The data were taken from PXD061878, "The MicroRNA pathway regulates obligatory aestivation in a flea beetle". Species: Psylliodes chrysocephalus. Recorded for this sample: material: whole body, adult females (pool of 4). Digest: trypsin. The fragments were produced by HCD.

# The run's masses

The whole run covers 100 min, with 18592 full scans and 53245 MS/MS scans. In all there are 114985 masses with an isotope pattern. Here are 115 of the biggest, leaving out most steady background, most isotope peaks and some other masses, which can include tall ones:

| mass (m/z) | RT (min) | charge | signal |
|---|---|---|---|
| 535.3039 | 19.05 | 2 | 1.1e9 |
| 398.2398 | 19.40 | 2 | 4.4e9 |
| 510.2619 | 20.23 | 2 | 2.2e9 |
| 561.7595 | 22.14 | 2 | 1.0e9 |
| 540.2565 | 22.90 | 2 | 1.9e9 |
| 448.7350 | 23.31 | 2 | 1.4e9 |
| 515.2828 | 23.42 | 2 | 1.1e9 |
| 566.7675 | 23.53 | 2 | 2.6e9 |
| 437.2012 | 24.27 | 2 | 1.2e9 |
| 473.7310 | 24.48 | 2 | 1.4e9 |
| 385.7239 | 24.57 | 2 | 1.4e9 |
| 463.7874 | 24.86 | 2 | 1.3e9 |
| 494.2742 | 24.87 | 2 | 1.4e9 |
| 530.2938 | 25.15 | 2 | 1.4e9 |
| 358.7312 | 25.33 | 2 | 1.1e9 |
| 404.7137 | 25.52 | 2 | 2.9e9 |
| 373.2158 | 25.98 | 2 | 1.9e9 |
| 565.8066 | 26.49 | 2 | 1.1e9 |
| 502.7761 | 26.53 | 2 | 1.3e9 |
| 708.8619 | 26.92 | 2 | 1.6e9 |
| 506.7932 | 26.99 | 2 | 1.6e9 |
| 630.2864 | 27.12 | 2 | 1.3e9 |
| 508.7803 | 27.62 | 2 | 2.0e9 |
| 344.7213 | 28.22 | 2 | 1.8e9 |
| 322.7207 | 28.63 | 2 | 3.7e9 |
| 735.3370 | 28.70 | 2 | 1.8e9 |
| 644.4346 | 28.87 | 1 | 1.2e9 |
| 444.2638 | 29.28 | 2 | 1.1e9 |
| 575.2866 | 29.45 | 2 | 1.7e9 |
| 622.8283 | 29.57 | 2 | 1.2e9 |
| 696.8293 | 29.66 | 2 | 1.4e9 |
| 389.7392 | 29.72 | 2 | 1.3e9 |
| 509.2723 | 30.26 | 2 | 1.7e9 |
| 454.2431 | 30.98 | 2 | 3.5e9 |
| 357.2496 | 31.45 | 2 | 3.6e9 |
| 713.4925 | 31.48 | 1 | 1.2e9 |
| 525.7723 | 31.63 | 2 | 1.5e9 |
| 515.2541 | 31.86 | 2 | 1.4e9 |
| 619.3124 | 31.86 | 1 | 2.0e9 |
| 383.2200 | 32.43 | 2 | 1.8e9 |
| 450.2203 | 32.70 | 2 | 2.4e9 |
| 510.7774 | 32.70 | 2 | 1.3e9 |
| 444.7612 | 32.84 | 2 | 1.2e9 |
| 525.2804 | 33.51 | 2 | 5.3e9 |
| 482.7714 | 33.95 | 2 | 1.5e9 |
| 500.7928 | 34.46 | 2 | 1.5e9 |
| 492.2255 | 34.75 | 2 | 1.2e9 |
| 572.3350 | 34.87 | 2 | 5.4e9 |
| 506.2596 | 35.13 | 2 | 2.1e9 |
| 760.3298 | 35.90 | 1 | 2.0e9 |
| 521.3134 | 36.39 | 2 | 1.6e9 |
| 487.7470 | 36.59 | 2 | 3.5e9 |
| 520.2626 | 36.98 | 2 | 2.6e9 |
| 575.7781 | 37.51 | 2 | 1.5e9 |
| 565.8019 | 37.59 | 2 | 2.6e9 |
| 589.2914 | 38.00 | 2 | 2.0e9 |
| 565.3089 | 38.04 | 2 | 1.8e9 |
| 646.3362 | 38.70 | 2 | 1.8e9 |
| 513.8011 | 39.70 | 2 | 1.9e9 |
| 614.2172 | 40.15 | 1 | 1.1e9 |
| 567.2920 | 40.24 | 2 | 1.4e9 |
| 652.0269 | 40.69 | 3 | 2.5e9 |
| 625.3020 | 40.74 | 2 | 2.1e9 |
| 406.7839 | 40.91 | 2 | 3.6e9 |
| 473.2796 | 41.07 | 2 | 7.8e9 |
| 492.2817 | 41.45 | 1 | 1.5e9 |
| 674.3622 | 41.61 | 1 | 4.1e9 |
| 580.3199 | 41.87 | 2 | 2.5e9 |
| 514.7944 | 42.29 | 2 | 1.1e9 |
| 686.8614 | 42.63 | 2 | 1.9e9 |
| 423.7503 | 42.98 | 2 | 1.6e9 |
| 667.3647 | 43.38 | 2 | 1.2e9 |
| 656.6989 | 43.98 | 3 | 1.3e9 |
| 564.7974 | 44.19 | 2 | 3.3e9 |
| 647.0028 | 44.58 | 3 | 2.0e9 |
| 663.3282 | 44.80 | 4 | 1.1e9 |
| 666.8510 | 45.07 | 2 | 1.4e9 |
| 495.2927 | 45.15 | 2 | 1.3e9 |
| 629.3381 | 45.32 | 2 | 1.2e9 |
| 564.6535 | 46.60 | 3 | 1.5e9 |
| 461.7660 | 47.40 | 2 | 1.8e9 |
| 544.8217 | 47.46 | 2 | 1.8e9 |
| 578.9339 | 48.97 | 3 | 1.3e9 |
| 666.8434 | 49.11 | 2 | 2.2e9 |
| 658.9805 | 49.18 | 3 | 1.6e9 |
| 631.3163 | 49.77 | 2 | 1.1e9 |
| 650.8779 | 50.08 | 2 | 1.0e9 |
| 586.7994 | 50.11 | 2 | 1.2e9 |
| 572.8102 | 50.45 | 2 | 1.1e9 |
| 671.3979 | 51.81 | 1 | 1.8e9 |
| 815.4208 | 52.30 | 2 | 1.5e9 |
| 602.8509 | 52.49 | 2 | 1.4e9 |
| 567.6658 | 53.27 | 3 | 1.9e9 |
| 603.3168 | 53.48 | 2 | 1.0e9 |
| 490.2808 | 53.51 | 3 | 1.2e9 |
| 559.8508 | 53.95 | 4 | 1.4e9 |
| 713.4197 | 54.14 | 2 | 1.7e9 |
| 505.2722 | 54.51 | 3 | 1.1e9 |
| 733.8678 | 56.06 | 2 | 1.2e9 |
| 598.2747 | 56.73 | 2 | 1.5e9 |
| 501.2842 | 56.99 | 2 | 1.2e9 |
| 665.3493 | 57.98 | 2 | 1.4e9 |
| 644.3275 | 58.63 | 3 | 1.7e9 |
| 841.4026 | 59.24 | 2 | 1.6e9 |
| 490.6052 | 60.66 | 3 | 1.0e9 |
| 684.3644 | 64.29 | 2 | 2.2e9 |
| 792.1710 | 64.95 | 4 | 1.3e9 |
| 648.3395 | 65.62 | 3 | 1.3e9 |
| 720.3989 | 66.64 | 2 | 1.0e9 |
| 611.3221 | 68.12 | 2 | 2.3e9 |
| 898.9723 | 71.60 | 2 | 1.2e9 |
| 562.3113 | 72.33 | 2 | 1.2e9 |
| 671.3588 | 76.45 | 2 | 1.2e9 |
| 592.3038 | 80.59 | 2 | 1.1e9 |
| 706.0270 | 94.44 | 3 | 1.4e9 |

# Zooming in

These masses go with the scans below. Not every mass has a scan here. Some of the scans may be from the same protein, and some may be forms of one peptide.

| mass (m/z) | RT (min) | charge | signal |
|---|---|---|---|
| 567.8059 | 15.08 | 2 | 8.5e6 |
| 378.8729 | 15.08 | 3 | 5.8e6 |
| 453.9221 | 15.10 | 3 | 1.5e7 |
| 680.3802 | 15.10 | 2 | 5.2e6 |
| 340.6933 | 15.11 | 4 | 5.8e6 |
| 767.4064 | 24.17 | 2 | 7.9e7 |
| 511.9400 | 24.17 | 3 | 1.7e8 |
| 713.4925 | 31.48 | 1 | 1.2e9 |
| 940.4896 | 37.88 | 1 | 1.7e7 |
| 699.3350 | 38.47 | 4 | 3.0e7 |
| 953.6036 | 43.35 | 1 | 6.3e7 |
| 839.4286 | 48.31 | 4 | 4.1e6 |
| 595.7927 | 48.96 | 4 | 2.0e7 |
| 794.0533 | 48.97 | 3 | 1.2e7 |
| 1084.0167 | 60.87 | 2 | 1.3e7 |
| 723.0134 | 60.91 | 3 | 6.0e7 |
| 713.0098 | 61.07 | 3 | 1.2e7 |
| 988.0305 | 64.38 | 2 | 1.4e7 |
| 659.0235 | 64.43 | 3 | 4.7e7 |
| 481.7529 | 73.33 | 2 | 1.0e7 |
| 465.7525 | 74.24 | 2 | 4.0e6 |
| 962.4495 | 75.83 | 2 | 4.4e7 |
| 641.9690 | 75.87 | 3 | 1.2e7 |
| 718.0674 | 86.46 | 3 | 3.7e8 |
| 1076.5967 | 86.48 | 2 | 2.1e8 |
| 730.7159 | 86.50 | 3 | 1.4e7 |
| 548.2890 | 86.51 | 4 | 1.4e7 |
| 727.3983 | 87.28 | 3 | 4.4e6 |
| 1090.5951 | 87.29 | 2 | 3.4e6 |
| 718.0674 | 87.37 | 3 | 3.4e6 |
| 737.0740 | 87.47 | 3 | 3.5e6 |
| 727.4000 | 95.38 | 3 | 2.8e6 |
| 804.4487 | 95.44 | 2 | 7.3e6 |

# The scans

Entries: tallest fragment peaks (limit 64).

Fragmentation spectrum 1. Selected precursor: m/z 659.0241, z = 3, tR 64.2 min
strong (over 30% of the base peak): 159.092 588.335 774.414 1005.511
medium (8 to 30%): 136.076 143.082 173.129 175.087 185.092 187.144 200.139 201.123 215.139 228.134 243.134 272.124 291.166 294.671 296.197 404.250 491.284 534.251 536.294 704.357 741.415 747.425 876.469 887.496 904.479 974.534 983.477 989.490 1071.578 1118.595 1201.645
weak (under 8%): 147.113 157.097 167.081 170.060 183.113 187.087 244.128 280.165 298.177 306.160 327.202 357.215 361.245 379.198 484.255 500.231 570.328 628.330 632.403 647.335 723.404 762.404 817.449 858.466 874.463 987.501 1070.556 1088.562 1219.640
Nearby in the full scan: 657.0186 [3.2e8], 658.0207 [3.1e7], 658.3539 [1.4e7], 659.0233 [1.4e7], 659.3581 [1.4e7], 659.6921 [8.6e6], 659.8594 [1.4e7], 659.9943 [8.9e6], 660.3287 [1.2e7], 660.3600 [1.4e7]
Plausible peptides: {"AAELDKLYPSLWPSIGSK": "99%"}
Source protein: Myofilin (PSYICH_LOCUS15409, A0A9P0D7X3)
Peak identities: imm. Y = 136.076, b_2 = 143.082, y_1 = 147.113, internal PS-CO = 157.097, imm. W = 159.092, internal PS-H2O = 167.081, internal SL-CO = 173.129, internal SL-H2O = 183.113, internal PS = 185.092, internal SL = 201.123, internal EL-CO = 215.139, internal EL = 243.134, a_3 = 244.128, b_3 = 272.124, internal PSL-H2O = 280.165, y_3 = 291.166, y_6++ = 294.671, internal PSL = 298.177, internal LDK = 357.215, y_7-NH3++ = 379.198, y_4 = 404.250, internal PSLW = 484.255, y_5 = 491.284, b_5 = 500.231, y_10++ = 536.294, y_6-H2O = 570.328, y_6 = 588.335, b_6 = 628.330, b_7-H2O = 723.404, b_7 = 741.415, y_7 = 774.414, y_8 = 887.496, b_8 = 904.479, y_9 = 974.534, b_10-H2O = 1070.556, y_10 = 1071.578, b_10 = 1088.562, b_11 = 1201.645
Another precursor seems to contribute: NIVAC(+57.02)GAGFVDGLGLGDNTK (3+), giving b_2 = 228.134, b_3 = 327.202, y_5 = 534.251, y_6 = 647.335, y_7 = 704.357, y_9 = 874.463, b_10 = 989.490

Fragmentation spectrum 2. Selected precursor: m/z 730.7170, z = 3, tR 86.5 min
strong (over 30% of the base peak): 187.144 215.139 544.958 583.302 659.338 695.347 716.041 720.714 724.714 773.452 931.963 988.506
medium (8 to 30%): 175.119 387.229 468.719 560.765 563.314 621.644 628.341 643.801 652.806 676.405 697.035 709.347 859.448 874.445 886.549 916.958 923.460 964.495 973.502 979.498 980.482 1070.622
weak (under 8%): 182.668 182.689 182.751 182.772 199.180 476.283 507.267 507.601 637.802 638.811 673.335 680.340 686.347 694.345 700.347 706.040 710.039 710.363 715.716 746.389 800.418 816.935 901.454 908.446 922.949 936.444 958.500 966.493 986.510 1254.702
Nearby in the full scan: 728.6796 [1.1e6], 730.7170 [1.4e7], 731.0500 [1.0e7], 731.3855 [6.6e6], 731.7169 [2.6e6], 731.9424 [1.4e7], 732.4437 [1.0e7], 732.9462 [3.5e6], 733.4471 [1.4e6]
Plausible peptides: {"TLLDDLLNPSPSLPLSSITR and a calcium ion in place of two protons (+37.947 Da), position not fixed by the fragments": "90%"}
Source protein: Myofilin (PSYICH_LOCUS15409, A0A9P0D7X3)
Peak identities: y_1 = 175.119, a_2 = 187.144, b_2 = 215.139, y_7++ = 387.229, y_4 = 476.283, y_5 = 563.314, y_17+++ = 621.644, y_18+++ = 659.338, y_6 = 676.405, y_19+++ = 697.035, parent-H2O+++ = 724.714, y_7 = 773.452, y_16++ = 874.445, a_8 = 908.446, y_17-H2O++ = 922.949, y_17++ = 931.963, b_8 = 936.444, y_18-H2O++ = 979.498, y_18++ = 988.506, y_10 = 1070.622, y_12 = 1254.702

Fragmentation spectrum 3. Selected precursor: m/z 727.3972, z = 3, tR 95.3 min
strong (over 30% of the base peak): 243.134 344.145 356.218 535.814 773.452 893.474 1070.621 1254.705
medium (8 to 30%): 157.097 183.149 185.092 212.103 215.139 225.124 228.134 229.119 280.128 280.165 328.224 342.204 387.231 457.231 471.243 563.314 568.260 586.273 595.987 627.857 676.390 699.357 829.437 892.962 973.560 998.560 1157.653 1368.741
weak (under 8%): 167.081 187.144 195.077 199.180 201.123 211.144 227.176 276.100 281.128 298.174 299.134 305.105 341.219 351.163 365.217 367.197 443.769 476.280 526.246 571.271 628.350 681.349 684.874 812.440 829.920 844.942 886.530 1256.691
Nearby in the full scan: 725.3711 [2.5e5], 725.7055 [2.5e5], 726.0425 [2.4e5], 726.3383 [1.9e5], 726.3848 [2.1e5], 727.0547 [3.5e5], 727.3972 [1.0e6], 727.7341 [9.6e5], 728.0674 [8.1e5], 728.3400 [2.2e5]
Compared with scan 2, the neutral mass is about 9.96 Da lighter. The peaks in common include that scan's y_4, y_5, y_6, y_7, y_7++, y_10 and y_12.
Plausible peptides: {"(+27.99)-TLLDDLLNPSPSLPLSSITR": "85%"}
Source protein: Myofilin (PSYICH_LOCUS15409, A0A9P0D7X3)
Peak identities: internal PS-CO = 157.097, internal PS-H2O = 167.081, internal LP-CO = 183.149, internal PS = 185.092, internal LL-CO = 199.180, internal SL = 201.123, internal LP = 211.144, internal NP = 212.103, a_2 = 215.139, b_2-H2O = 225.124, internal LL = 227.176, internal LN = 228.134, internal LD = 229.119, b_2 = 243.134, internal PSL-H2O = 280.165, internal PSL = 298.174, internal NPS = 299.134, a_3 = 328.224, internal LLN = 341.219, internal LLD = 342.204, internal LDD = 344.145, b_3 = 356.218, y_7++ = 387.231, y_8++ = 443.769, internal LLDD = 457.231, b_4 = 471.243, y_4 = 476.280, y_10++ = 535.814, y_5 = 563.314, b_5-H2O = 568.260, b_5 = 586.273, y_12++ = 627.857, y_6 = 676.390, b_6-H2O = 681.349, y_13++ = 684.874, b_6 = 699.357, y_7 = 773.452, b_7 = 812.440, y_8 = 886.530, y_9 = 973.560, y_10 = 1070.621, y_11 = 1157.653, y_12 = 1254.705, y_13 = 1368.741

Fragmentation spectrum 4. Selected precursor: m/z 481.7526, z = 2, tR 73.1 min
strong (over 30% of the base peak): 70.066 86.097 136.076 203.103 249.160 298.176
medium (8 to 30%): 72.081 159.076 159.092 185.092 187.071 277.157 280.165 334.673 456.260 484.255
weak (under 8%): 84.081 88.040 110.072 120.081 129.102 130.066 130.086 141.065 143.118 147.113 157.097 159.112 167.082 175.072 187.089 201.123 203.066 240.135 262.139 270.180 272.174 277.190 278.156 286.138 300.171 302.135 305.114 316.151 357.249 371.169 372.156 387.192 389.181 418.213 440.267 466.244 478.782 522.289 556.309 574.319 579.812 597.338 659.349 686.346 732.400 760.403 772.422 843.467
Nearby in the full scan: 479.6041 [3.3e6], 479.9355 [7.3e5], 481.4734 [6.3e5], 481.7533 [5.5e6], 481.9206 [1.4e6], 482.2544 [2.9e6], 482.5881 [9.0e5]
Plausible peptides: not identified

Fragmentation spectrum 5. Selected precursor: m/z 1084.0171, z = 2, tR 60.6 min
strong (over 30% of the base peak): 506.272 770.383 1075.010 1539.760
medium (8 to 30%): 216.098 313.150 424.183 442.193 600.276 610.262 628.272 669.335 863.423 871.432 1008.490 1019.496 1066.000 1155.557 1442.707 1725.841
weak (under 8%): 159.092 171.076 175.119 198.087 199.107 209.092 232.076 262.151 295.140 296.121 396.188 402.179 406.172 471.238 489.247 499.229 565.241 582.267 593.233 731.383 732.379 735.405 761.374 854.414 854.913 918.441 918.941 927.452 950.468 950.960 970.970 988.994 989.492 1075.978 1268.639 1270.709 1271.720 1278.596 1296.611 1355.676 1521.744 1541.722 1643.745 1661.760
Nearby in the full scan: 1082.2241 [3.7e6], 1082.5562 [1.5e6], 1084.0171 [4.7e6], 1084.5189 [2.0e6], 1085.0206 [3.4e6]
Plausible peptides: {"EPSQWPSSIFHTTYPFSR": "99%"}
Source protein: Myofilin (PSYICH_LOCUS15409, A0A9P0D7X3)
Peak identities: imm. W = 159.092, y_1 = 175.119, internal SQ-H2O = 198.087, a_2 = 199.107, b_2-H2O = 209.092, internal SQ = 216.098, y_2 = 262.151, internal PSQ-H2O = 295.140, b_3-H2O = 296.121, internal PSQ = 313.150, internal SQW = 402.179, b_4-H2O = 424.183, b_4 = 442.193, y_4-NH3 = 489.247, internal PSQW = 499.229, y_4 = 506.272, a_5 = 600.276, b_5-H2O = 610.262, b_5 = 628.272, y_5 = 669.335, y_13-H2O++ = 761.374, y_6 = 770.383, y_14-NH3++ = 854.913, y_14++ = 863.423, y_7 = 871.432, y_15-H2O++ = 918.441, y_15-NH3++ = 918.941, y_15++ = 927.452, y_16++ = 970.970, y_8 = 1008.490, y_17++ = 1019.496, parent-H2O++ = 1075.010, y_9 = 1155.557, y_10 = 1268.639, b_11-H2O = 1278.596, b_11 = 1296.611, y_11 = 1355.676, y_12 = 1442.707, y_13-H2O = 1521.744, y_13 = 1539.760, b_14-H2O = 1643.745, b_14 = 1661.760, y_14 = 1725.841

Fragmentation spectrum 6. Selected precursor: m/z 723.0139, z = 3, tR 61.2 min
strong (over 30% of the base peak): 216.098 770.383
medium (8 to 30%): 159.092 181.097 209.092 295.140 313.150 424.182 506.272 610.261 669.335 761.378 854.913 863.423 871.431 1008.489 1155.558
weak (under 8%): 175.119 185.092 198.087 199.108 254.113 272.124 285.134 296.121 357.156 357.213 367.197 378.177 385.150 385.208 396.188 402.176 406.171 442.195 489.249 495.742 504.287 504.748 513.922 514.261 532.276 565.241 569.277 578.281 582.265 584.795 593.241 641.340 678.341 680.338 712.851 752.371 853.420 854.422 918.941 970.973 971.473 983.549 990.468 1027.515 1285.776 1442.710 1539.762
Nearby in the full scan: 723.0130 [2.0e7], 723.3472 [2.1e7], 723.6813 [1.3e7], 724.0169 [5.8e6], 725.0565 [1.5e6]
The same neutral mass as scan 5, in a different charge state. Recurring here: that scan's y_6, y_7, y_8, y_9, y_12, y_13, y_14++ and y_16++.
Plausible peptides: {"EPSQWPSSIFHTTYPFSR": "99%"}
Source protein: Myofilin (PSYICH_LOCUS15409, A0A9P0D7X3)
Peak identities: imm. W = 159.092, y_1 = 175.119, internal PS = 185.092, internal SQ-H2O = 198.087, a_2 = 199.108, b_2-H2O = 209.092, internal SQ = 216.098, internal PSS-H2O = 254.113, internal PSS = 272.124, internal FH = 285.134, internal PSQ-H2O = 295.140, b_3-H2O = 296.121, internal PSQ = 313.150, internal PSSI = 385.208, internal SQW = 402.176, b_4-H2O = 424.182, b_4 = 442.195, y_4-NH3 = 489.249, y_8-H2O++ = 495.742, y_8++ = 504.748, y_4 = 506.272, internal PSSIF = 532.276, y_9-H2O++ = 569.277, y_9++ = 578.281, b_5-H2O = 610.261, y_5 = 669.335, y_11++ = 678.341, y_12-H2O++ = 712.851, y_6-H2O = 752.371, y_13-H2O++ = 761.378, y_6 = 770.383, y_7-H2O = 853.420, y_14-H2O++ = 854.422, y_14-NH3++ = 854.913, y_14++ = 863.423, y_7 = 871.431, y_15-NH3++ = 918.941, y_16++ = 970.973, y_16++ iso1 = 971.473, y_8 = 1008.489, y_9 = 1155.558, y_12 = 1442.710, y_13 = 1539.762

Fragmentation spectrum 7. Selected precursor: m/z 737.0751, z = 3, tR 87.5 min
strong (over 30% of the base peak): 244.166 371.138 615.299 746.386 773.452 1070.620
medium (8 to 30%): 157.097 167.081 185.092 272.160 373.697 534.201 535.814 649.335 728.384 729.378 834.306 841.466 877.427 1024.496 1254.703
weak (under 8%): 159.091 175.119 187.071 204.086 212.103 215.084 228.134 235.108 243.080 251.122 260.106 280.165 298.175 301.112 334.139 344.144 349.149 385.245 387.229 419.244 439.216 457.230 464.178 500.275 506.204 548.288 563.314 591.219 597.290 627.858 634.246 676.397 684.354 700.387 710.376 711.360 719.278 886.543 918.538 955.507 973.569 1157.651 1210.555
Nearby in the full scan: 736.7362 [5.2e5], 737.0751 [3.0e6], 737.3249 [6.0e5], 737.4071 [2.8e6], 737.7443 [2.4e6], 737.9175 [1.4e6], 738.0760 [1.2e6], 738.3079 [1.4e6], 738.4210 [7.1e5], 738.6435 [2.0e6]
Relative to scan 2, this peptide measures about 19.07 Da heavier. Shared peaks include that scan's y_1, y_5, y_6, y_7, y_7++, y_10 and y_12. Moved by the same mass: scan 2's b_8 to 955.507.
Plausible peptides: {"(+57.02)-TLLDDLLNPSPSLPLSSITR": "60%"}
Source protein: Myofilin (PSYICH_LOCUS15409, A0A9P0D7X3), if the peptide is right
Peak identities: internal PS-CO = 157.097, internal PS-H2O = 167.081, y_1 = 175.119, internal PS = 185.092, internal NP = 212.103, internal LN = 228.134, a_2 = 244.166, b_2 = 272.160, internal PSL-H2O = 280.165, internal PSL = 298.175, internal LDD = 344.144, b_3 = 385.245, y_7++ = 387.229, internal LLDD = 457.230, b_4 = 500.275, y_10++ = 535.814, y_5 = 563.314, b_5-H2O = 597.290, b_5 = 615.299, y_12++ = 627.858, y_6 = 676.397, a_6 = 700.387, b_6-H2O = 710.376, b_6 = 728.384, y_7 = 773.452, b_7 = 841.466, y_8 = 886.543, b_8 = 955.507, y_9 = 973.569, y_10 = 1070.620, y_11 = 1157.651, y_12 = 1254.703

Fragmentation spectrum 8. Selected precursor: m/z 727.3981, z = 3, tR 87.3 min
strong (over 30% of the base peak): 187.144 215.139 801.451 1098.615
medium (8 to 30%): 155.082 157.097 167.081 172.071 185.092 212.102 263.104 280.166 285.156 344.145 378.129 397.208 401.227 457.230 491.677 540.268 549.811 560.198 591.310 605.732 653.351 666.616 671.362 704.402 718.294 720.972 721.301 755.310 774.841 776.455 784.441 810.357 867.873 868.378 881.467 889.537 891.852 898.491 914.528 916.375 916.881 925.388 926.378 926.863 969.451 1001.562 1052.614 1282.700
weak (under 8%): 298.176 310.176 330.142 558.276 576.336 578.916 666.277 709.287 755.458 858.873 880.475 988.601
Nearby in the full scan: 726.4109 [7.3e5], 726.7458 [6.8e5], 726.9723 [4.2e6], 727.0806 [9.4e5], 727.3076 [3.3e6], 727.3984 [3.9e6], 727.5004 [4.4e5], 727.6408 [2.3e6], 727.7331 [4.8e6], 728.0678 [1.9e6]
Plausible peptides: {"TLLDDLLNPSPSLPLS(+27.99)SITR": "35%", "TLLDDLLNPSPSLPLSS(+27.99)ITR": "35%", "TLLDDLLNPSPSLPLSSIT(+27.99)R": "15%"}
Source protein: Myofilin (PSYICH_LOCUS15409, A0A9P0D7X3)
Peak identities for the first candidate: internal PS-CO = 157.097, internal PS-H2O = 167.081, internal PS = 185.092, a_2 = 187.144, internal NP = 212.102, b_2 = 215.139, internal PSL-H2O = 280.166, internal PSL = 298.176, internal LDD = 344.145, y_7++ = 401.227, internal LLDD = 457.230, b_5-H2O = 540.268, y_10++ = 549.811, b_5 = 558.276, y_5 = 591.310, b_6-H2O = 653.351, b_6 = 671.362, b_7 = 784.441, y_7 = 801.451, b_8-H2O = 880.475, b_8-NH3 = 881.467, b_8 = 898.491, y_8 = 914.528, y_9 = 1001.562, y_10 = 1098.615, y_12 = 1282.700

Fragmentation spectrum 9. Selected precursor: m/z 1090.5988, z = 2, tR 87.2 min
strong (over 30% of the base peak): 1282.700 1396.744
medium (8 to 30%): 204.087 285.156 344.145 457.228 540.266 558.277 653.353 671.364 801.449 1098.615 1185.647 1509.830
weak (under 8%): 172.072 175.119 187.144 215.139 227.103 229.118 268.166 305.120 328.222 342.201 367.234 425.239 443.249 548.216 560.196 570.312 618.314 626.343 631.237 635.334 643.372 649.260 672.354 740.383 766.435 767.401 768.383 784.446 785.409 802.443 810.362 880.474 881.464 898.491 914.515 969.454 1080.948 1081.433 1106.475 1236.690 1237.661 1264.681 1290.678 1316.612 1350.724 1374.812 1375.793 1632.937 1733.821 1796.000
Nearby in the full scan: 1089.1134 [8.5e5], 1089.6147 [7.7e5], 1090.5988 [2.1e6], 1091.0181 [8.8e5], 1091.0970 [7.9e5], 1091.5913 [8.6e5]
Plausible peptides: {"TLLDDLLNPSPSLPLS(+27.99)SITR": "35%", "TLLDDLLNPSPSLPLSS(+27.99)ITR": "35%", "TLLDDLLNPSPSLPLSSIT(+27.99)R": "15%"}
Source protein: Myofilin (PSYICH_LOCUS15409, A0A9P0D7X3)
Peak identities for the first candidate: y_1 = 175.119, a_2 = 187.144, b_2 = 215.139, internal LD = 229.118, b_3 = 328.222, internal LLD = 342.201, internal LDD = 344.145, b_4-H2O = 425.239, b_4 = 443.249, internal LLDD = 457.228, b_5-H2O = 540.266, b_5 = 558.277, b_6-H2O = 653.353, b_6 = 671.364, b_7-H2O = 766.435, b_7 = 784.446, y_7 = 801.449, b_8-H2O = 880.474, b_8-NH3 = 881.464, b_8 = 898.491, y_10 = 1098.615, y_11 = 1185.647, y_12-H2O = 1264.681, y_12 = 1282.700, y_13 = 1396.744, y_14 = 1509.830

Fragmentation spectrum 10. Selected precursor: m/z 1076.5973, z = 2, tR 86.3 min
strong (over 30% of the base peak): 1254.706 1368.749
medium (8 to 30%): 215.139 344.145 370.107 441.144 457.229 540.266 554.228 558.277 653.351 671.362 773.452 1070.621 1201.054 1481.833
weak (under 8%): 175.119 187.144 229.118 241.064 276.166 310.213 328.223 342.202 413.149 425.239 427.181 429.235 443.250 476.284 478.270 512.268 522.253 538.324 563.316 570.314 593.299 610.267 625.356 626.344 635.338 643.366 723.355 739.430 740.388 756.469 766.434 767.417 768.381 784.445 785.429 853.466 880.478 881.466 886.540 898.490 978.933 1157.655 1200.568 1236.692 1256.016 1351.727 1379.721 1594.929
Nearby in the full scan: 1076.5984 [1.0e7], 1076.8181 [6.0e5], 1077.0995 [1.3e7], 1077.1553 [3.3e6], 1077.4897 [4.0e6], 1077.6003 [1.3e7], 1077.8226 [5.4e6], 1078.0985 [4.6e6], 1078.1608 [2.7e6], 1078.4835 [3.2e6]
Relative to scan 3, the neutral mass is about 27.99 Da lighter. The peaks in common include that scan's y_4, y_5, y_7, y_8, y_10, y_11, y_12 and y_13. Shifted by that mass: that scan's b_2 to 215.139, b_3 to 328.223, b_4 to 443.250, b_5 to 558.277, b_6 to 671.362.
Plausible peptides: {"TLLDDLLNPSPSLPLSSITR": "99%"}
Source protein: Myofilin (PSYICH_LOCUS15409, A0A9P0D7X3)
Peak identities: y_1 = 175.119, a_2 = 187.144, b_2 = 215.139, internal LD = 229.118, y_2 = 276.166, b_3-H2O = 310.213, b_3 = 328.223, internal LLD = 342.202, internal LDD = 344.145, b_4-H2O = 425.239, b_4 = 443.250, internal LLDD = 457.229, y_4 = 476.284, b_5-H2O = 540.266, b_5 = 558.277, y_5 = 563.316, a_6 = 643.366, b_6-H2O = 653.351, b_6 = 671.362, b_7-H2O = 766.434, y_7 = 773.452, b_7 = 784.445, b_8-H2O = 880.478, b_8-NH3 = 881.466, y_8 = 886.540, b_8 = 898.490, y_10 = 1070.621, y_11 = 1157.655, y_12-H2O = 1236.692, y_12 = 1254.706, y_13-NH3 = 1351.727, y_13 = 1368.749, y_14 = 1481.833, y_15 = 1594.929

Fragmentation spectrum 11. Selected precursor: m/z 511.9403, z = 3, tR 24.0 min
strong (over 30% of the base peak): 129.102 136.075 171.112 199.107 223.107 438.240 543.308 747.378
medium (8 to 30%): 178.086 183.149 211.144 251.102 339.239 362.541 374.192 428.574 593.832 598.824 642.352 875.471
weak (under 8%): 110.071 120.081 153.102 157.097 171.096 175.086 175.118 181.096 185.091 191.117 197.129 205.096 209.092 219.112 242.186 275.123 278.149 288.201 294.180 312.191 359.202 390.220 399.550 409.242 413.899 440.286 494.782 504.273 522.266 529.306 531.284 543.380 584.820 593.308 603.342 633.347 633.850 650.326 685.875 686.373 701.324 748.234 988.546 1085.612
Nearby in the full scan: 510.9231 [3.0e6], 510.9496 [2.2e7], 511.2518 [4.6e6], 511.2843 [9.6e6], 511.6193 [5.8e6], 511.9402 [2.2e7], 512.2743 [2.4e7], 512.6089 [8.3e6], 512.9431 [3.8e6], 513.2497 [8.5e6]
Plausible peptides: {"YSPTPIKPGAYSPR": "99%"}
Source protein: Myofilin (PSYICH_LOCUS15409, A0A9P0D7X3)
Peak identities: imm. Y = 136.075, internal SP-CO = 157.097, internal PT-CO = 171.112, y_1 = 175.118, internal PT-H2O = 181.096, internal PI-CO = 183.149, internal SP = 185.091, internal PT = 199.107, internal PI = 211.144, a_2 = 223.107, internal IK = 242.186, b_2 = 251.102, internal TPI-H2O = 294.180, internal TPI = 312.191, internal PIK = 339.239, y_3 = 359.202, y_7++ = 374.192, internal PTPI = 409.242, y_12+++ = 428.574, y_8++ = 438.240, internal TPIK = 440.286, y_9++ = 494.782, y_4 = 522.266, y_10++ = 543.308, y_11-H2O++ = 584.820, y_5 = 593.308, y_11++ = 593.832, y_12-H2O++ = 633.347, y_12-NH3++ = 633.850, y_12++ = 642.352, y_6 = 650.326, y_13++ = 685.875, y_13++ iso1 = 686.373, y_7 = 747.378, y_8 = 875.471, y_9 = 988.546, y_10 = 1085.612

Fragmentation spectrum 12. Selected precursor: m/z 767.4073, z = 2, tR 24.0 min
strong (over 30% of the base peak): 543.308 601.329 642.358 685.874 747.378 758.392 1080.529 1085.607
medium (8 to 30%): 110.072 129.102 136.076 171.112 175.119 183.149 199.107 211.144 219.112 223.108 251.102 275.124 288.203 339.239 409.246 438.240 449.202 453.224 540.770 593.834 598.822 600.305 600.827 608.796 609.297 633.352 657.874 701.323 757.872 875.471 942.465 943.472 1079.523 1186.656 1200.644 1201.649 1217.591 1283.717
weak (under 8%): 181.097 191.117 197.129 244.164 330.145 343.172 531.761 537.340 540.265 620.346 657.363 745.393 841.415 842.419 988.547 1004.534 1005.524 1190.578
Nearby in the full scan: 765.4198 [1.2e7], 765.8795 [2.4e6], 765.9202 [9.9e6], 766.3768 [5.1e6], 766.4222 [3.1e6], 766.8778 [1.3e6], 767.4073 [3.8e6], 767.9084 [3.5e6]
The same neutral mass as scan 11, at another charge and at about the same time. The peaks in common include that scan's y_8, y_8++, y_9, y_10, y_10++, y_11++, y_12++ and y_13++.
Plausible peptides: {"YSPTPIKPGAYSPR": "99%"}
Source protein: Myofilin (PSYICH_LOCUS15409, A0A9P0D7X3)
Peak identities: imm. Y = 136.076, internal PT-CO = 171.112, y_1 = 175.119, internal PT-H2O = 181.097, internal PI-CO = 183.149, internal PT = 199.107, internal PI = 211.144, a_2 = 223.108, b_2 = 251.102, b_3-H2O = 330.145, internal PIK = 339.239, internal PTPI = 409.246, y_8++ = 438.240, b_4 = 449.202, internal PTPIK = 537.340, y_10++ = 543.308, y_11++ = 593.834, y_12-H2O++ = 633.352, y_12++ = 642.358, y_13++ = 685.874, y_7 = 747.378, y_8 = 875.471, y_9 = 988.547, y_10 = 1085.607, y_11 = 1186.656, y_12 = 1283.717

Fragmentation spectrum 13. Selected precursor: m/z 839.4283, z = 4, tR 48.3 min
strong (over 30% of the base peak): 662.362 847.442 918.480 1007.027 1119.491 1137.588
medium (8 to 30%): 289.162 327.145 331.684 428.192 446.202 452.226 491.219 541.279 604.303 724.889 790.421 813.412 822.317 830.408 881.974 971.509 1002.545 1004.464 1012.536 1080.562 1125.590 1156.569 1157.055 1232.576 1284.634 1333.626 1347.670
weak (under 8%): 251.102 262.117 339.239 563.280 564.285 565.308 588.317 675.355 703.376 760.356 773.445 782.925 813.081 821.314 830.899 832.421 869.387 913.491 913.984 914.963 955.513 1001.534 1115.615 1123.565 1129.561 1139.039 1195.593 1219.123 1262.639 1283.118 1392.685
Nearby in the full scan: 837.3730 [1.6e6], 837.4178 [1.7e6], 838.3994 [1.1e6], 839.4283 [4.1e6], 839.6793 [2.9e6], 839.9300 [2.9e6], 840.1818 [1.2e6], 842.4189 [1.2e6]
Plausible peptides: {"YSPTPIKPGAYSPRPSEIAFNYAGQPIYNR": "99%"}
Source protein: Myofilin (PSYICH_LOCUS15409, A0A9P0D7X3)
Peak identities: b_2 = 251.102, internal FN = 262.117, y_2 = 289.162, y_5++ = 331.684, internal PIK = 339.239, y_3 = 452.226, y_9++ = 541.279, y_4 = 565.308, b_11++ = 588.317, y_5 = 662.362, y_6 = 790.421, b_22+++ = 813.081, b_22+++ iso1 = 813.412, y_7-NH3 = 830.408, y_7 = 847.442, b_17++ = 914.963, y_8 = 918.480, b_18++ = 971.509, b_19++ = 1007.027, b_10 = 1012.536, b_20++ = 1080.562, b_21++ = 1137.588, y_10 = 1195.593, b_22++ = 1219.123, b_12 = 1262.639, y_23++ = 1284.634

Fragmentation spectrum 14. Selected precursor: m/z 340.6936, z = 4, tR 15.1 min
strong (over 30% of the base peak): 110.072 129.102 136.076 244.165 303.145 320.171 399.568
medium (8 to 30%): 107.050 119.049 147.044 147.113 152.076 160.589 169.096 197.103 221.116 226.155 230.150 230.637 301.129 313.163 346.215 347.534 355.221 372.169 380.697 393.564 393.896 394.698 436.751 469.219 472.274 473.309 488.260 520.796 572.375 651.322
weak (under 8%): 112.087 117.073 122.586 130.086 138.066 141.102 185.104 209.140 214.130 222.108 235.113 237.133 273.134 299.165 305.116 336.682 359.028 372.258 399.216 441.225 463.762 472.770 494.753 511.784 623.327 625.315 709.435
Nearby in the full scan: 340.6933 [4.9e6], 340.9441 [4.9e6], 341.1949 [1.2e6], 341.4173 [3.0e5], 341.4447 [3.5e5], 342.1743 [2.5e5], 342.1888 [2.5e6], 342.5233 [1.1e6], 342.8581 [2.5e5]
Plausible peptides: {"YRPAYHVTKPK": "99%"}
Source protein: Myofilin (PSYICH_LOCUS15409, A0A9P0D7X3)
Peak identities: imm. H = 110.072, imm. R-NH3 = 112.087, y_2++ = 122.586, y_1-H2O = 129.102, y_1-NH3 = 130.086, imm. Y = 136.076, internal PA-CO = 141.102, y_1 = 147.113, b_2-NH3++ = 152.076, b_2++ = 160.589, internal PA = 169.096, internal HV-CO = 209.140, y_2-H2O = 226.155, internal TK = 230.150, internal HV = 237.133, y_2 = 244.165, internal YH-CO = 273.134, internal YH = 301.129, b_2-NH3 = 303.145, b_2 = 320.171, y_6-H2O++ = 346.215, y_9+++ = 347.534, y_6++ = 355.221, internal AYH = 372.169, y_3 = 372.258, b_6++ = 394.698, b_3-H2O = 399.216, y_10+++ = 399.568, y_7++ = 436.751, y_8-NH3++ = 463.762, internal PAYH = 469.219, y_8++ = 472.274, y_4 = 473.309, b_4 = 488.260, b_8++ = 494.753, y_9++ = 520.796, y_5 = 572.375, a_5 = 623.327, b_5 = 651.322, y_6 = 709.435

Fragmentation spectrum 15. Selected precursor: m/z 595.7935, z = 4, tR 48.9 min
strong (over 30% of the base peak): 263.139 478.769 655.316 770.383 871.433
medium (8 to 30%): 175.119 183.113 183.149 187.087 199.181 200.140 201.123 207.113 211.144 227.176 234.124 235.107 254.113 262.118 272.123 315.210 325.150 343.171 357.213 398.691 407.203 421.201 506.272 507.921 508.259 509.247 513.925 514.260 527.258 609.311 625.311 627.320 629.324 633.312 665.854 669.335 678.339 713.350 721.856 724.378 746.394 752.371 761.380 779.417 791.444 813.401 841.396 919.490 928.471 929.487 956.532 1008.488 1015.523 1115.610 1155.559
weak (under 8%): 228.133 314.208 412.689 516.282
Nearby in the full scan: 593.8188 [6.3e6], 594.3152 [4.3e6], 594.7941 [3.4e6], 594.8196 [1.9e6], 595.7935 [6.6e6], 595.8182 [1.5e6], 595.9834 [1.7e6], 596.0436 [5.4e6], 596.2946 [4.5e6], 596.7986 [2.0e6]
Compared with scan 6, the neutral mass is about 213.13 Da heavier. The peaks in common include scan 6's y_1, y_4, y_5, y_6, y_7, y_8, y_9 and y_11++. Moved by the same mass: that scan's b_4 to 655.316 (b_6 here).
Plausible peptides: {"GREPSQWPSSIFHTTYPFSR": "99%"}
Source protein: Myofilin (PSYICH_LOCUS15409, A0A9P0D7X3)
Peak identities: y_1 = 175.119, internal PSS-H2O = 254.113, internal PSS = 272.123, b_3 = 343.171, b_7-NH3++ = 412.689, b_7++ = 421.201, y_4 = 506.272, b_5-H2O = 509.247, y_13+++ = 513.925, y_13+++ iso1 = 514.260, b_5 = 527.258, a_6 = 627.320, b_6 = 655.316, y_5 = 669.335, y_11++ = 678.339, y_12-NH3++ = 713.350, y_12++ = 721.856, y_6-H2O = 752.371, y_13-H2O++ = 761.380, y_6 = 770.383, a_7 = 813.401, b_7 = 841.396, y_7 = 871.433, y_8 = 1008.488, y_9 = 1155.559

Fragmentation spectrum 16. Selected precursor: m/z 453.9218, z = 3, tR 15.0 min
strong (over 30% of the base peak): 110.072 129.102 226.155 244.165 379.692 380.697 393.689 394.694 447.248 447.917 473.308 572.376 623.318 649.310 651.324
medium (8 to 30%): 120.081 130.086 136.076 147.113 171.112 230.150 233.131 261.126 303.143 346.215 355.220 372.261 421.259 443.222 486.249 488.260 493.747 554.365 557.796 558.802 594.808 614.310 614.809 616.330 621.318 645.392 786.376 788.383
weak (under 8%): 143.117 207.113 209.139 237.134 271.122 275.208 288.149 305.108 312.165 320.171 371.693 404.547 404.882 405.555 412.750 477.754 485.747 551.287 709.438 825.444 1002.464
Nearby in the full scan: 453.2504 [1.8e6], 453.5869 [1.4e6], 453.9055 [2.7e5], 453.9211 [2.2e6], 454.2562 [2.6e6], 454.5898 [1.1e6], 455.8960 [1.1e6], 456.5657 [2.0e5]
The same neutral mass as scan 14, at another charge and at about the same time. The peaks in common include that scan's b_6++, y_1, y_2, y_3, y_4, y_5, y_6 and y_6++.
Plausible peptides: {"YRPAYHVTKPK": "99%"}
Source protein: Myofilin (PSYICH_LOCUS15409, A0A9P0D7X3)
Peak identities: imm. H = 110.072, y_1-H2O = 129.102, y_1-NH3 = 130.086, imm. Y = 136.076, y_1 = 147.113, internal HV-CO = 209.139, y_2-H2O = 226.155, internal TK = 230.150, internal HV = 237.134, y_2 = 244.165, b_2-NH3 = 303.143, b_2 = 320.171, y_6-H2O++ = 346.215, y_6++ = 355.220, y_3 = 372.261, b_6++ = 394.694, parent-H2O+++ = 447.917, y_4 = 473.308, b_8-H2O++ = 485.747, b_4 = 488.260, y_5-H2O = 554.365, b_9++ = 558.802, y_5 = 572.376, b_5 = 651.324, y_6 = 709.438, b_6 = 788.383

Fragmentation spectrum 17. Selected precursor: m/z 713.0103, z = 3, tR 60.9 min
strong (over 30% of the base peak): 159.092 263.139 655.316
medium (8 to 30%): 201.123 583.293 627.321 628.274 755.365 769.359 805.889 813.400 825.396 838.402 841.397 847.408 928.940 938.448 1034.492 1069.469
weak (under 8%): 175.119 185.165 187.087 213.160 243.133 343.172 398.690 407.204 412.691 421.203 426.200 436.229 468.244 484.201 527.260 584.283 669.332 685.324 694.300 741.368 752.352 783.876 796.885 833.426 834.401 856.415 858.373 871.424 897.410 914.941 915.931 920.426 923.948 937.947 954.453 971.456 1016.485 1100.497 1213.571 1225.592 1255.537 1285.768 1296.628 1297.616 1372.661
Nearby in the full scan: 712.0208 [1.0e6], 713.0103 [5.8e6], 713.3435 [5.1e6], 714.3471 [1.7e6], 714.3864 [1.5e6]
Relative to scan 15, this peptide measures about 243.14 Da lighter. The peaks in common include that scan's b_3, b_5, b_6, b_7 and b_7++. Moved by the same mass: scan 15's y_4 to 263.139 (y_2 here), y_5 to 426.200 (y_3 here).
Plausible peptides: {"GREPSQWPSSIFHTTYPF": "99%"}
Source protein: Myofilin (PSYICH_LOCUS15409, A0A9P0D7X3)
Peak identities: imm. W = 159.092, internal SI = 201.123, y_2 = 263.139, b_3 = 343.172, b_7-NH3++ = 412.691, b_7++ = 421.203, y_3 = 426.200, b_5 = 527.260, a_6 = 627.321, b_6 = 655.316, internal PSSIFH = 669.332, b_13++ = 755.365, b_14-H2O++ = 796.885, b_14++ = 805.889, a_7 = 813.400, b_7 = 841.397, b_15-H2O++ = 847.408, b_15++ = 856.415, b_8-H2O = 920.426, b_16-H2O++ = 928.940, b_16++ = 937.947, b_8 = 938.448, b_11 = 1225.592, y_11 = 1296.628, b_12 = 1372.661

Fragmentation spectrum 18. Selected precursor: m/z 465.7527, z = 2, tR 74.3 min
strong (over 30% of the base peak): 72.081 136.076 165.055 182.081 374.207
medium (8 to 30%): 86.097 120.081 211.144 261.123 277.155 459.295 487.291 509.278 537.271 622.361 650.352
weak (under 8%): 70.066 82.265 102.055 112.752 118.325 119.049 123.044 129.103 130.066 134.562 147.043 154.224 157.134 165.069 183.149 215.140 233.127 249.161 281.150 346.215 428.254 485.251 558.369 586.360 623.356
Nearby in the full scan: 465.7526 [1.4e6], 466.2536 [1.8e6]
Plausible peptides: {"YPLYLVY": "95%"}
Source protein: Myofilin (PSYICH_LOCUS15409, A0A9P0D7X3)
Peak identities: imm. P = 70.066, imm. V = 72.081, imm. L/I = 86.097, imm. Y = 136.076, y_1 = 182.081, internal PL-CO = 183.149, internal PL = 211.144, a_2 = 233.127, internal LY-CO = 249.161, b_2 = 261.123, internal LY = 277.155, y_2 = 281.150, a_3 = 346.215, b_3 = 374.207, internal PLYL = 487.291, a_4 = 509.278, b_4 = 537.271, internal PLYLV = 586.360, a_5 = 622.361, b_5 = 650.352

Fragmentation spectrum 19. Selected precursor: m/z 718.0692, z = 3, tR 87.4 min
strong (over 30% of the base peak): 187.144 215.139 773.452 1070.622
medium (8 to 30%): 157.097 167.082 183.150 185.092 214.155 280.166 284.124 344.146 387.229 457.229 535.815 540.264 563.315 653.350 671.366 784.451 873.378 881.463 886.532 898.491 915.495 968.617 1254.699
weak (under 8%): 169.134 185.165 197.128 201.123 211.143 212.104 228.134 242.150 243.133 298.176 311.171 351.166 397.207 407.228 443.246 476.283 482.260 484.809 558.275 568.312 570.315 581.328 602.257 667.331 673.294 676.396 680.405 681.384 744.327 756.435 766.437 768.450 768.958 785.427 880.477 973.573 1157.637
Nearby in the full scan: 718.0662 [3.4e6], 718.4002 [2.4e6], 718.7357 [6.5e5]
Same neutral mass as scan 10, in a different charge state. The peaks in common include scan 10's b_8, y_4, y_5, y_7, y_8, y_10, y_11 and y_12.
Plausible peptides: {"TLLDDLLNPSPSLPLSSITR": "99%"}
Source protein: Myofilin (PSYICH_LOCUS15409, A0A9P0D7X3)
Peak identities: internal PS-CO = 157.097, internal PS-H2O = 167.082, internal LP-CO = 183.150, internal PS = 185.092, a_2 = 187.144, b_2-H2O = 197.128, internal SL = 201.123, internal LP = 211.143, internal NP = 212.104, b_2 = 215.139, internal LN = 228.134, internal PSL-H2O = 280.166, internal PSL = 298.176, internal LDD = 344.146, y_7++ = 387.229, b_4 = 443.246, internal LLDD = 457.229, y_4 = 476.283, internal PSPSL = 482.260, y_10++ = 535.815, b_5-H2O = 540.264, b_5 = 558.275, y_5 = 563.315, y_11-H2O++ = 570.315, b_6-H2O = 653.350, b_6 = 671.366, y_6 = 676.396, y_7-NH3 = 756.435, b_7-H2O = 766.437, y_7 = 773.452, b_7 = 784.451, b_8-H2O = 880.477, b_8-NH3 = 881.463, y_8 = 886.532, b_8 = 898.491, y_9 = 973.573, y_10 = 1070.622, y_11 = 1157.637, y_12 = 1254.699

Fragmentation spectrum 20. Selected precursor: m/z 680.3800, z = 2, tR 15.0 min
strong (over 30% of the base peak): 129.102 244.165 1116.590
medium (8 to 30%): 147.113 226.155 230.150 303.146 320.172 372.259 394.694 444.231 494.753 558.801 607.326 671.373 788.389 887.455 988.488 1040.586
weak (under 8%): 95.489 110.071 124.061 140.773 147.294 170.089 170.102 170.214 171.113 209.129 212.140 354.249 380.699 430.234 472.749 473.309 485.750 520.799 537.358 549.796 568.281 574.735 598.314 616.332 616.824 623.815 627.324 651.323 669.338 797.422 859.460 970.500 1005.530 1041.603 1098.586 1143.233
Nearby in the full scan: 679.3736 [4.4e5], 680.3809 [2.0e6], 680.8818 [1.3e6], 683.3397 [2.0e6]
The same neutral mass as scan 14, at another charge and at about the same time. Shared peaks include scan 14's b_5, b_6++, b_8++, y_1, y_2, y_3, y_4 and y_9++.
Plausible peptides: {"YRPAYHVTKPK": "99%"}
Source protein: Myofilin (PSYICH_LOCUS15409, A0A9P0D7X3)
Peak identities: imm. H = 110.071, y_1-H2O = 129.102, y_1 = 147.113, internal TK-H2O = 212.140, y_2-H2O = 226.155, internal TK = 230.150, y_2 = 244.165, b_2-NH3 = 303.146, b_2 = 320.172, y_3-H2O = 354.249, y_3 = 372.259, b_6++ = 394.694, b_7++ = 444.231, y_4 = 473.309, b_8-H2O++ = 485.750, b_8++ = 494.753, y_9++ = 520.799, b_9-H2O++ = 549.796, b_9++ = 558.801, b_10-H2O++ = 598.314, b_10++ = 607.326, b_5 = 651.323, internal PAYHVT = 669.338, parent-H2O++ = 671.373, b_6 = 788.389, a_7 = 859.460, b_7 = 887.455, b_8-H2O = 970.500, b_8 = 988.488, y_9 = 1040.586, b_9-H2O = 1098.586, b_9 = 1116.590

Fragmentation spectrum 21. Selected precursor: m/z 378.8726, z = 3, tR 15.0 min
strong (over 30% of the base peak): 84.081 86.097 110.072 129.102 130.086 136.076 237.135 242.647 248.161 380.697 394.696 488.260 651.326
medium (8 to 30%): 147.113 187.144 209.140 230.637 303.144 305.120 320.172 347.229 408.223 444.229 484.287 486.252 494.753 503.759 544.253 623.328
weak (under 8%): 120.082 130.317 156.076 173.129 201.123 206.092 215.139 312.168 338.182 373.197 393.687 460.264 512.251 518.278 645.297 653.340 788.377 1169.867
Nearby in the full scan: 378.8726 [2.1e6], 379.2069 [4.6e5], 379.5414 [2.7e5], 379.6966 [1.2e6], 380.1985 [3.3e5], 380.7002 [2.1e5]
Relative to scan 16, this peptide measures about 225.15 Da lighter. Shared peaks include that scan's b_2, b_4, b_5, b_6, b_6++ and y_1. Moved by the same mass, divided by the ion's charge: that scan's y_4 to 248.161 (y_2 here), y_5 to 347.229 (y_3 here), y_6 to 484.287 (y_4 here), y_6++ to 242.647 (y_4++ here).
Plausible peptides: {"YRPAYHVTK": "99%"}
Source protein: Myofilin (PSYICH_LOCUS15409, A0A9P0D7X3)
Peak identities: imm. K-NH3 = 84.081, imm. H = 110.072, y_1-H2O = 129.102, y_1-NH3 = 130.086, imm. Y = 136.076, y_1 = 147.113, internal VT-CO = 173.129, internal VT = 201.123, internal HV-CO = 209.140, internal HV = 237.135, y_4++ = 242.647, y_2 = 248.161, b_2-NH3 = 303.144, b_2 = 320.172, internal HVT = 338.182, y_3 = 347.229, parent-NH3+++ = 373.197, b_6++ = 394.696, y_7++ = 408.223, b_7++ = 444.229, a_4 = 460.264, y_4 = 484.287, b_4 = 488.260, b_8++ = 494.753, a_5 = 623.328, b_5 = 651.326, b_6 = 788.377

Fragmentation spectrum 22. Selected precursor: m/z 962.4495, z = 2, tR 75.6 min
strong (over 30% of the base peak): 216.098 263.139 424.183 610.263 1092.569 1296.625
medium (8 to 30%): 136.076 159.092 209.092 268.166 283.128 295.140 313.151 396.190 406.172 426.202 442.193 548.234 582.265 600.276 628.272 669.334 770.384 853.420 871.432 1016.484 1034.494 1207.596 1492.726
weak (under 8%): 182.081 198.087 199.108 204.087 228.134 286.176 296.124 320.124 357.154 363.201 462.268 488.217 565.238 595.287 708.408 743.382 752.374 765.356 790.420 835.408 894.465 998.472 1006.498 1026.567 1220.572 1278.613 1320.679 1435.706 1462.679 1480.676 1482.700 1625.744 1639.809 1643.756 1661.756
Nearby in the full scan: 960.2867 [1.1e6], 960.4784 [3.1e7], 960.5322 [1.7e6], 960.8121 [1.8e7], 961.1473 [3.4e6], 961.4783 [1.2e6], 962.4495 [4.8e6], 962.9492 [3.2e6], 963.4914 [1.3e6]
Against scan 17, this peptide measures about 213.12 Da lighter. Recurring here: scan 17's y_2 and y_3. Moved by the same mass: scan 17's b_6 to 442.193 (b_4 here), b_7 to 628.272 (b_5 here).
Plausible peptides: {"EPSQWPSSIFHTTYPF": "90%"}
Source protein: Myofilin (PSYICH_LOCUS15409, A0A9P0D7X3)
Peak identities: imm. Y = 136.076, imm. W = 159.092, internal SQ-H2O = 198.087, a_2 = 199.108, b_2-H2O = 209.092, internal SQ = 216.098, y_2 = 263.139, internal PSQ-H2O = 295.140, b_3-H2O = 296.124, internal PSQ = 313.151, b_4-H2O = 424.183, y_3 = 426.202, b_4 = 442.193, a_5 = 600.276, b_5-H2O = 610.263, b_5 = 628.272, internal PSSIFH = 669.334, y_6 = 765.356, b_13-H2O = 1480.676, y_12 = 1482.700, b_14-H2O = 1643.756, b_14 = 1661.756

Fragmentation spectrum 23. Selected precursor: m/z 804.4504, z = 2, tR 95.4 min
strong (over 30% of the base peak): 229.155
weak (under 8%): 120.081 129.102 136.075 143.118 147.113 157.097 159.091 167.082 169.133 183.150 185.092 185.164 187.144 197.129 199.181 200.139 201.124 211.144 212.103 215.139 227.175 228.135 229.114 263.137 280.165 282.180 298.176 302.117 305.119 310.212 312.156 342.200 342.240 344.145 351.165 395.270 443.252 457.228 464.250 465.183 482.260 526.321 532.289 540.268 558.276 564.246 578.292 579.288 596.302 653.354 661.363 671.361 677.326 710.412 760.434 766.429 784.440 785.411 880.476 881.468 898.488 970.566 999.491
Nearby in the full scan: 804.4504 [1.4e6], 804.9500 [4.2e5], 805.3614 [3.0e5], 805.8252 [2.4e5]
Against scan 10, the neutral mass is about 544.29 Da lighter. Shared peaks include that scan's b_2, b_4, b_5, b_6, b_7 and b_8. Shifted by that mass: scan 10's y_7 to 229.155 (y_2 here), y_8 to 342.240 (y_3 here), y_10 to 526.321 (y_5 here), y_12 to 710.412 (y_7 here).
Plausible peptides: {"TLLDDLLNPSPSLPL": "99%"}
Source protein: Myofilin (PSYICH_LOCUS15409, A0A9P0D7X3)
Peak identities: internal PS-CO = 157.097, internal PS-H2O = 167.082, internal PS = 185.092, a_2 = 187.144, b_2-H2O = 197.129, internal LL-CO = 199.181, internal LN-CO = 200.139, internal SL = 201.124, y_2-H2O = 211.144, internal NP = 212.103, b_2 = 215.139, internal LL = 227.175, internal LN = 228.135, y_2 = 229.155, internal PSL-H2O = 280.165, internal PSL = 298.176, b_3-H2O = 310.212, internal LLD = 342.200, y_3 = 342.240, internal LDD = 344.145, b_4 = 443.252, internal LLDD = 457.228, internal PSPSL = 482.260, y_5 = 526.321, b_5-H2O = 540.268, b_5 = 558.276, b_6-H2O = 653.354, b_6 = 671.361, y_7 = 710.412, b_7-H2O = 766.429, b_7 = 784.440, b_8-H2O = 880.476, b_8-NH3 = 881.468, b_8 = 898.488

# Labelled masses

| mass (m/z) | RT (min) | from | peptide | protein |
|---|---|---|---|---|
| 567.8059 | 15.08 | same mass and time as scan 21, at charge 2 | YRPAYHVTK | Myofilin (A0A9P0D7X3) |
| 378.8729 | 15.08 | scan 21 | YRPAYHVTK | Myofilin (A0A9P0D7X3) |
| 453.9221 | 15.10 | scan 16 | YRPAYHVTKPK | Myofilin (A0A9P0D7X3) |
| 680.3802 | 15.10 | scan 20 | YRPAYHVTKPK | Myofilin (A0A9P0D7X3) |
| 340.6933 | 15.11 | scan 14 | YRPAYHVTKPK | Myofilin (A0A9P0D7X3) |
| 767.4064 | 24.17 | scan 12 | YSPTPIKPGAYSPR | Myofilin (A0A9P0D7X3) |
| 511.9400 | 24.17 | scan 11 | YSPTPIKPGAYSPR | Myofilin (A0A9P0D7X3) |
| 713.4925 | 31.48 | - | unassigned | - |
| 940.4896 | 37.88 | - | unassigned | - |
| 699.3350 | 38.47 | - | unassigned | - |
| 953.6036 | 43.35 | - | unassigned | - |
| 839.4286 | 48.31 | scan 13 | YSPTPIKPGAYSPRPSEIAFNYAGQPIYNR | Myofilin (A0A9P0D7X3) |
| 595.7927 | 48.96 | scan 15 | GREPSQWPSSIFHTTYPFSR | Myofilin (A0A9P0D7X3) |
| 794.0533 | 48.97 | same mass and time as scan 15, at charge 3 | GREPSQWPSSIFHTTYPFSR | Myofilin (A0A9P0D7X3) |
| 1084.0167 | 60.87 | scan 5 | EPSQWPSSIFHTTYPFSR | Myofilin (A0A9P0D7X3) |
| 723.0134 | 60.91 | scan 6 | EPSQWPSSIFHTTYPFSR | Myofilin (A0A9P0D7X3) |
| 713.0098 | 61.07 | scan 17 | GREPSQWPSSIFHTTYPF | Myofilin (A0A9P0D7X3) |
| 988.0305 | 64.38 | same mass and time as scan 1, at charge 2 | AAELDKLYPSLWPSIGSK | Myofilin (A0A9P0D7X3) |
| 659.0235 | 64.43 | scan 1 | AAELDKLYPSLWPSIGSK | Myofilin (A0A9P0D7X3) |
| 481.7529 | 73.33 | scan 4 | unassigned | - |
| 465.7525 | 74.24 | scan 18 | YPLYLVY | Myofilin (A0A9P0D7X3) |
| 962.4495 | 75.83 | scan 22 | EPSQWPSSIFHTTYPF | Myofilin (A0A9P0D7X3) |
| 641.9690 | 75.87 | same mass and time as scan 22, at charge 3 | EPSQWPSSIFHTTYPF | Myofilin (A0A9P0D7X3) |
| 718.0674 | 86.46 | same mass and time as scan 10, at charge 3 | TLLDDLLNPSPSLPLSSITR | Myofilin (A0A9P0D7X3) |
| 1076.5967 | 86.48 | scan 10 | TLLDDLLNPSPSLPLSSITR | Myofilin (A0A9P0D7X3) |
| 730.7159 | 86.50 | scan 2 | TLLDDLLNPSPSLPLSSITR with a calcium ion in place of two protons (+37.947 Da); the site is not settled | Myofilin (A0A9P0D7X3) |
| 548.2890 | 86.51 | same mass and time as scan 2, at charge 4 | TLLDDLLNPSPSLPLSSITR, carrying a calcium ion in place of two protons (+37.947 Da) at an undetermined site | Myofilin (A0A9P0D7X3) |
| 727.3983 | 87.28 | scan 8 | TLLDDLLNPSPSLPLS(+27.99)SITR (site uncertain) | Myofilin (A0A9P0D7X3) |
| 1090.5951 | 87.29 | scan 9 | TLLDDLLNPSPSLPLS(+27.99)SITR (site uncertain) | Myofilin (A0A9P0D7X3) |
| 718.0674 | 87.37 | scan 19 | TLLDDLLNPSPSLPLSSITR | Myofilin (A0A9P0D7X3) |
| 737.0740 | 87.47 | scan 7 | (+57.02)-TLLDDLLNPSPSLPLSSITR (uncertain) | Myofilin (A0A9P0D7X3), if the peptide is right |
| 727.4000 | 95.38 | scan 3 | (+27.99)-TLLDDLLNPSPSLPLSSITR | Myofilin (A0A9P0D7X3) |
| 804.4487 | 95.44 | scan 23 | TLLDDLLNPSPSLPL | Myofilin (A0A9P0D7X3) |

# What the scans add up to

- Scans 1, 2, 3, 5, 6, 8, 9, 10, 11, 12, 13, 14, 15, 16, 17, 18, 19, 20, 21, 22 and 23: 12 peptides of Myofilin (PSYICH_LOCUS15409, A0A9P0D7X3). These scans cover residues 111-121, 138-164, 188-235 and 243-262 of its 313 residues. Scan 7 may belong here too.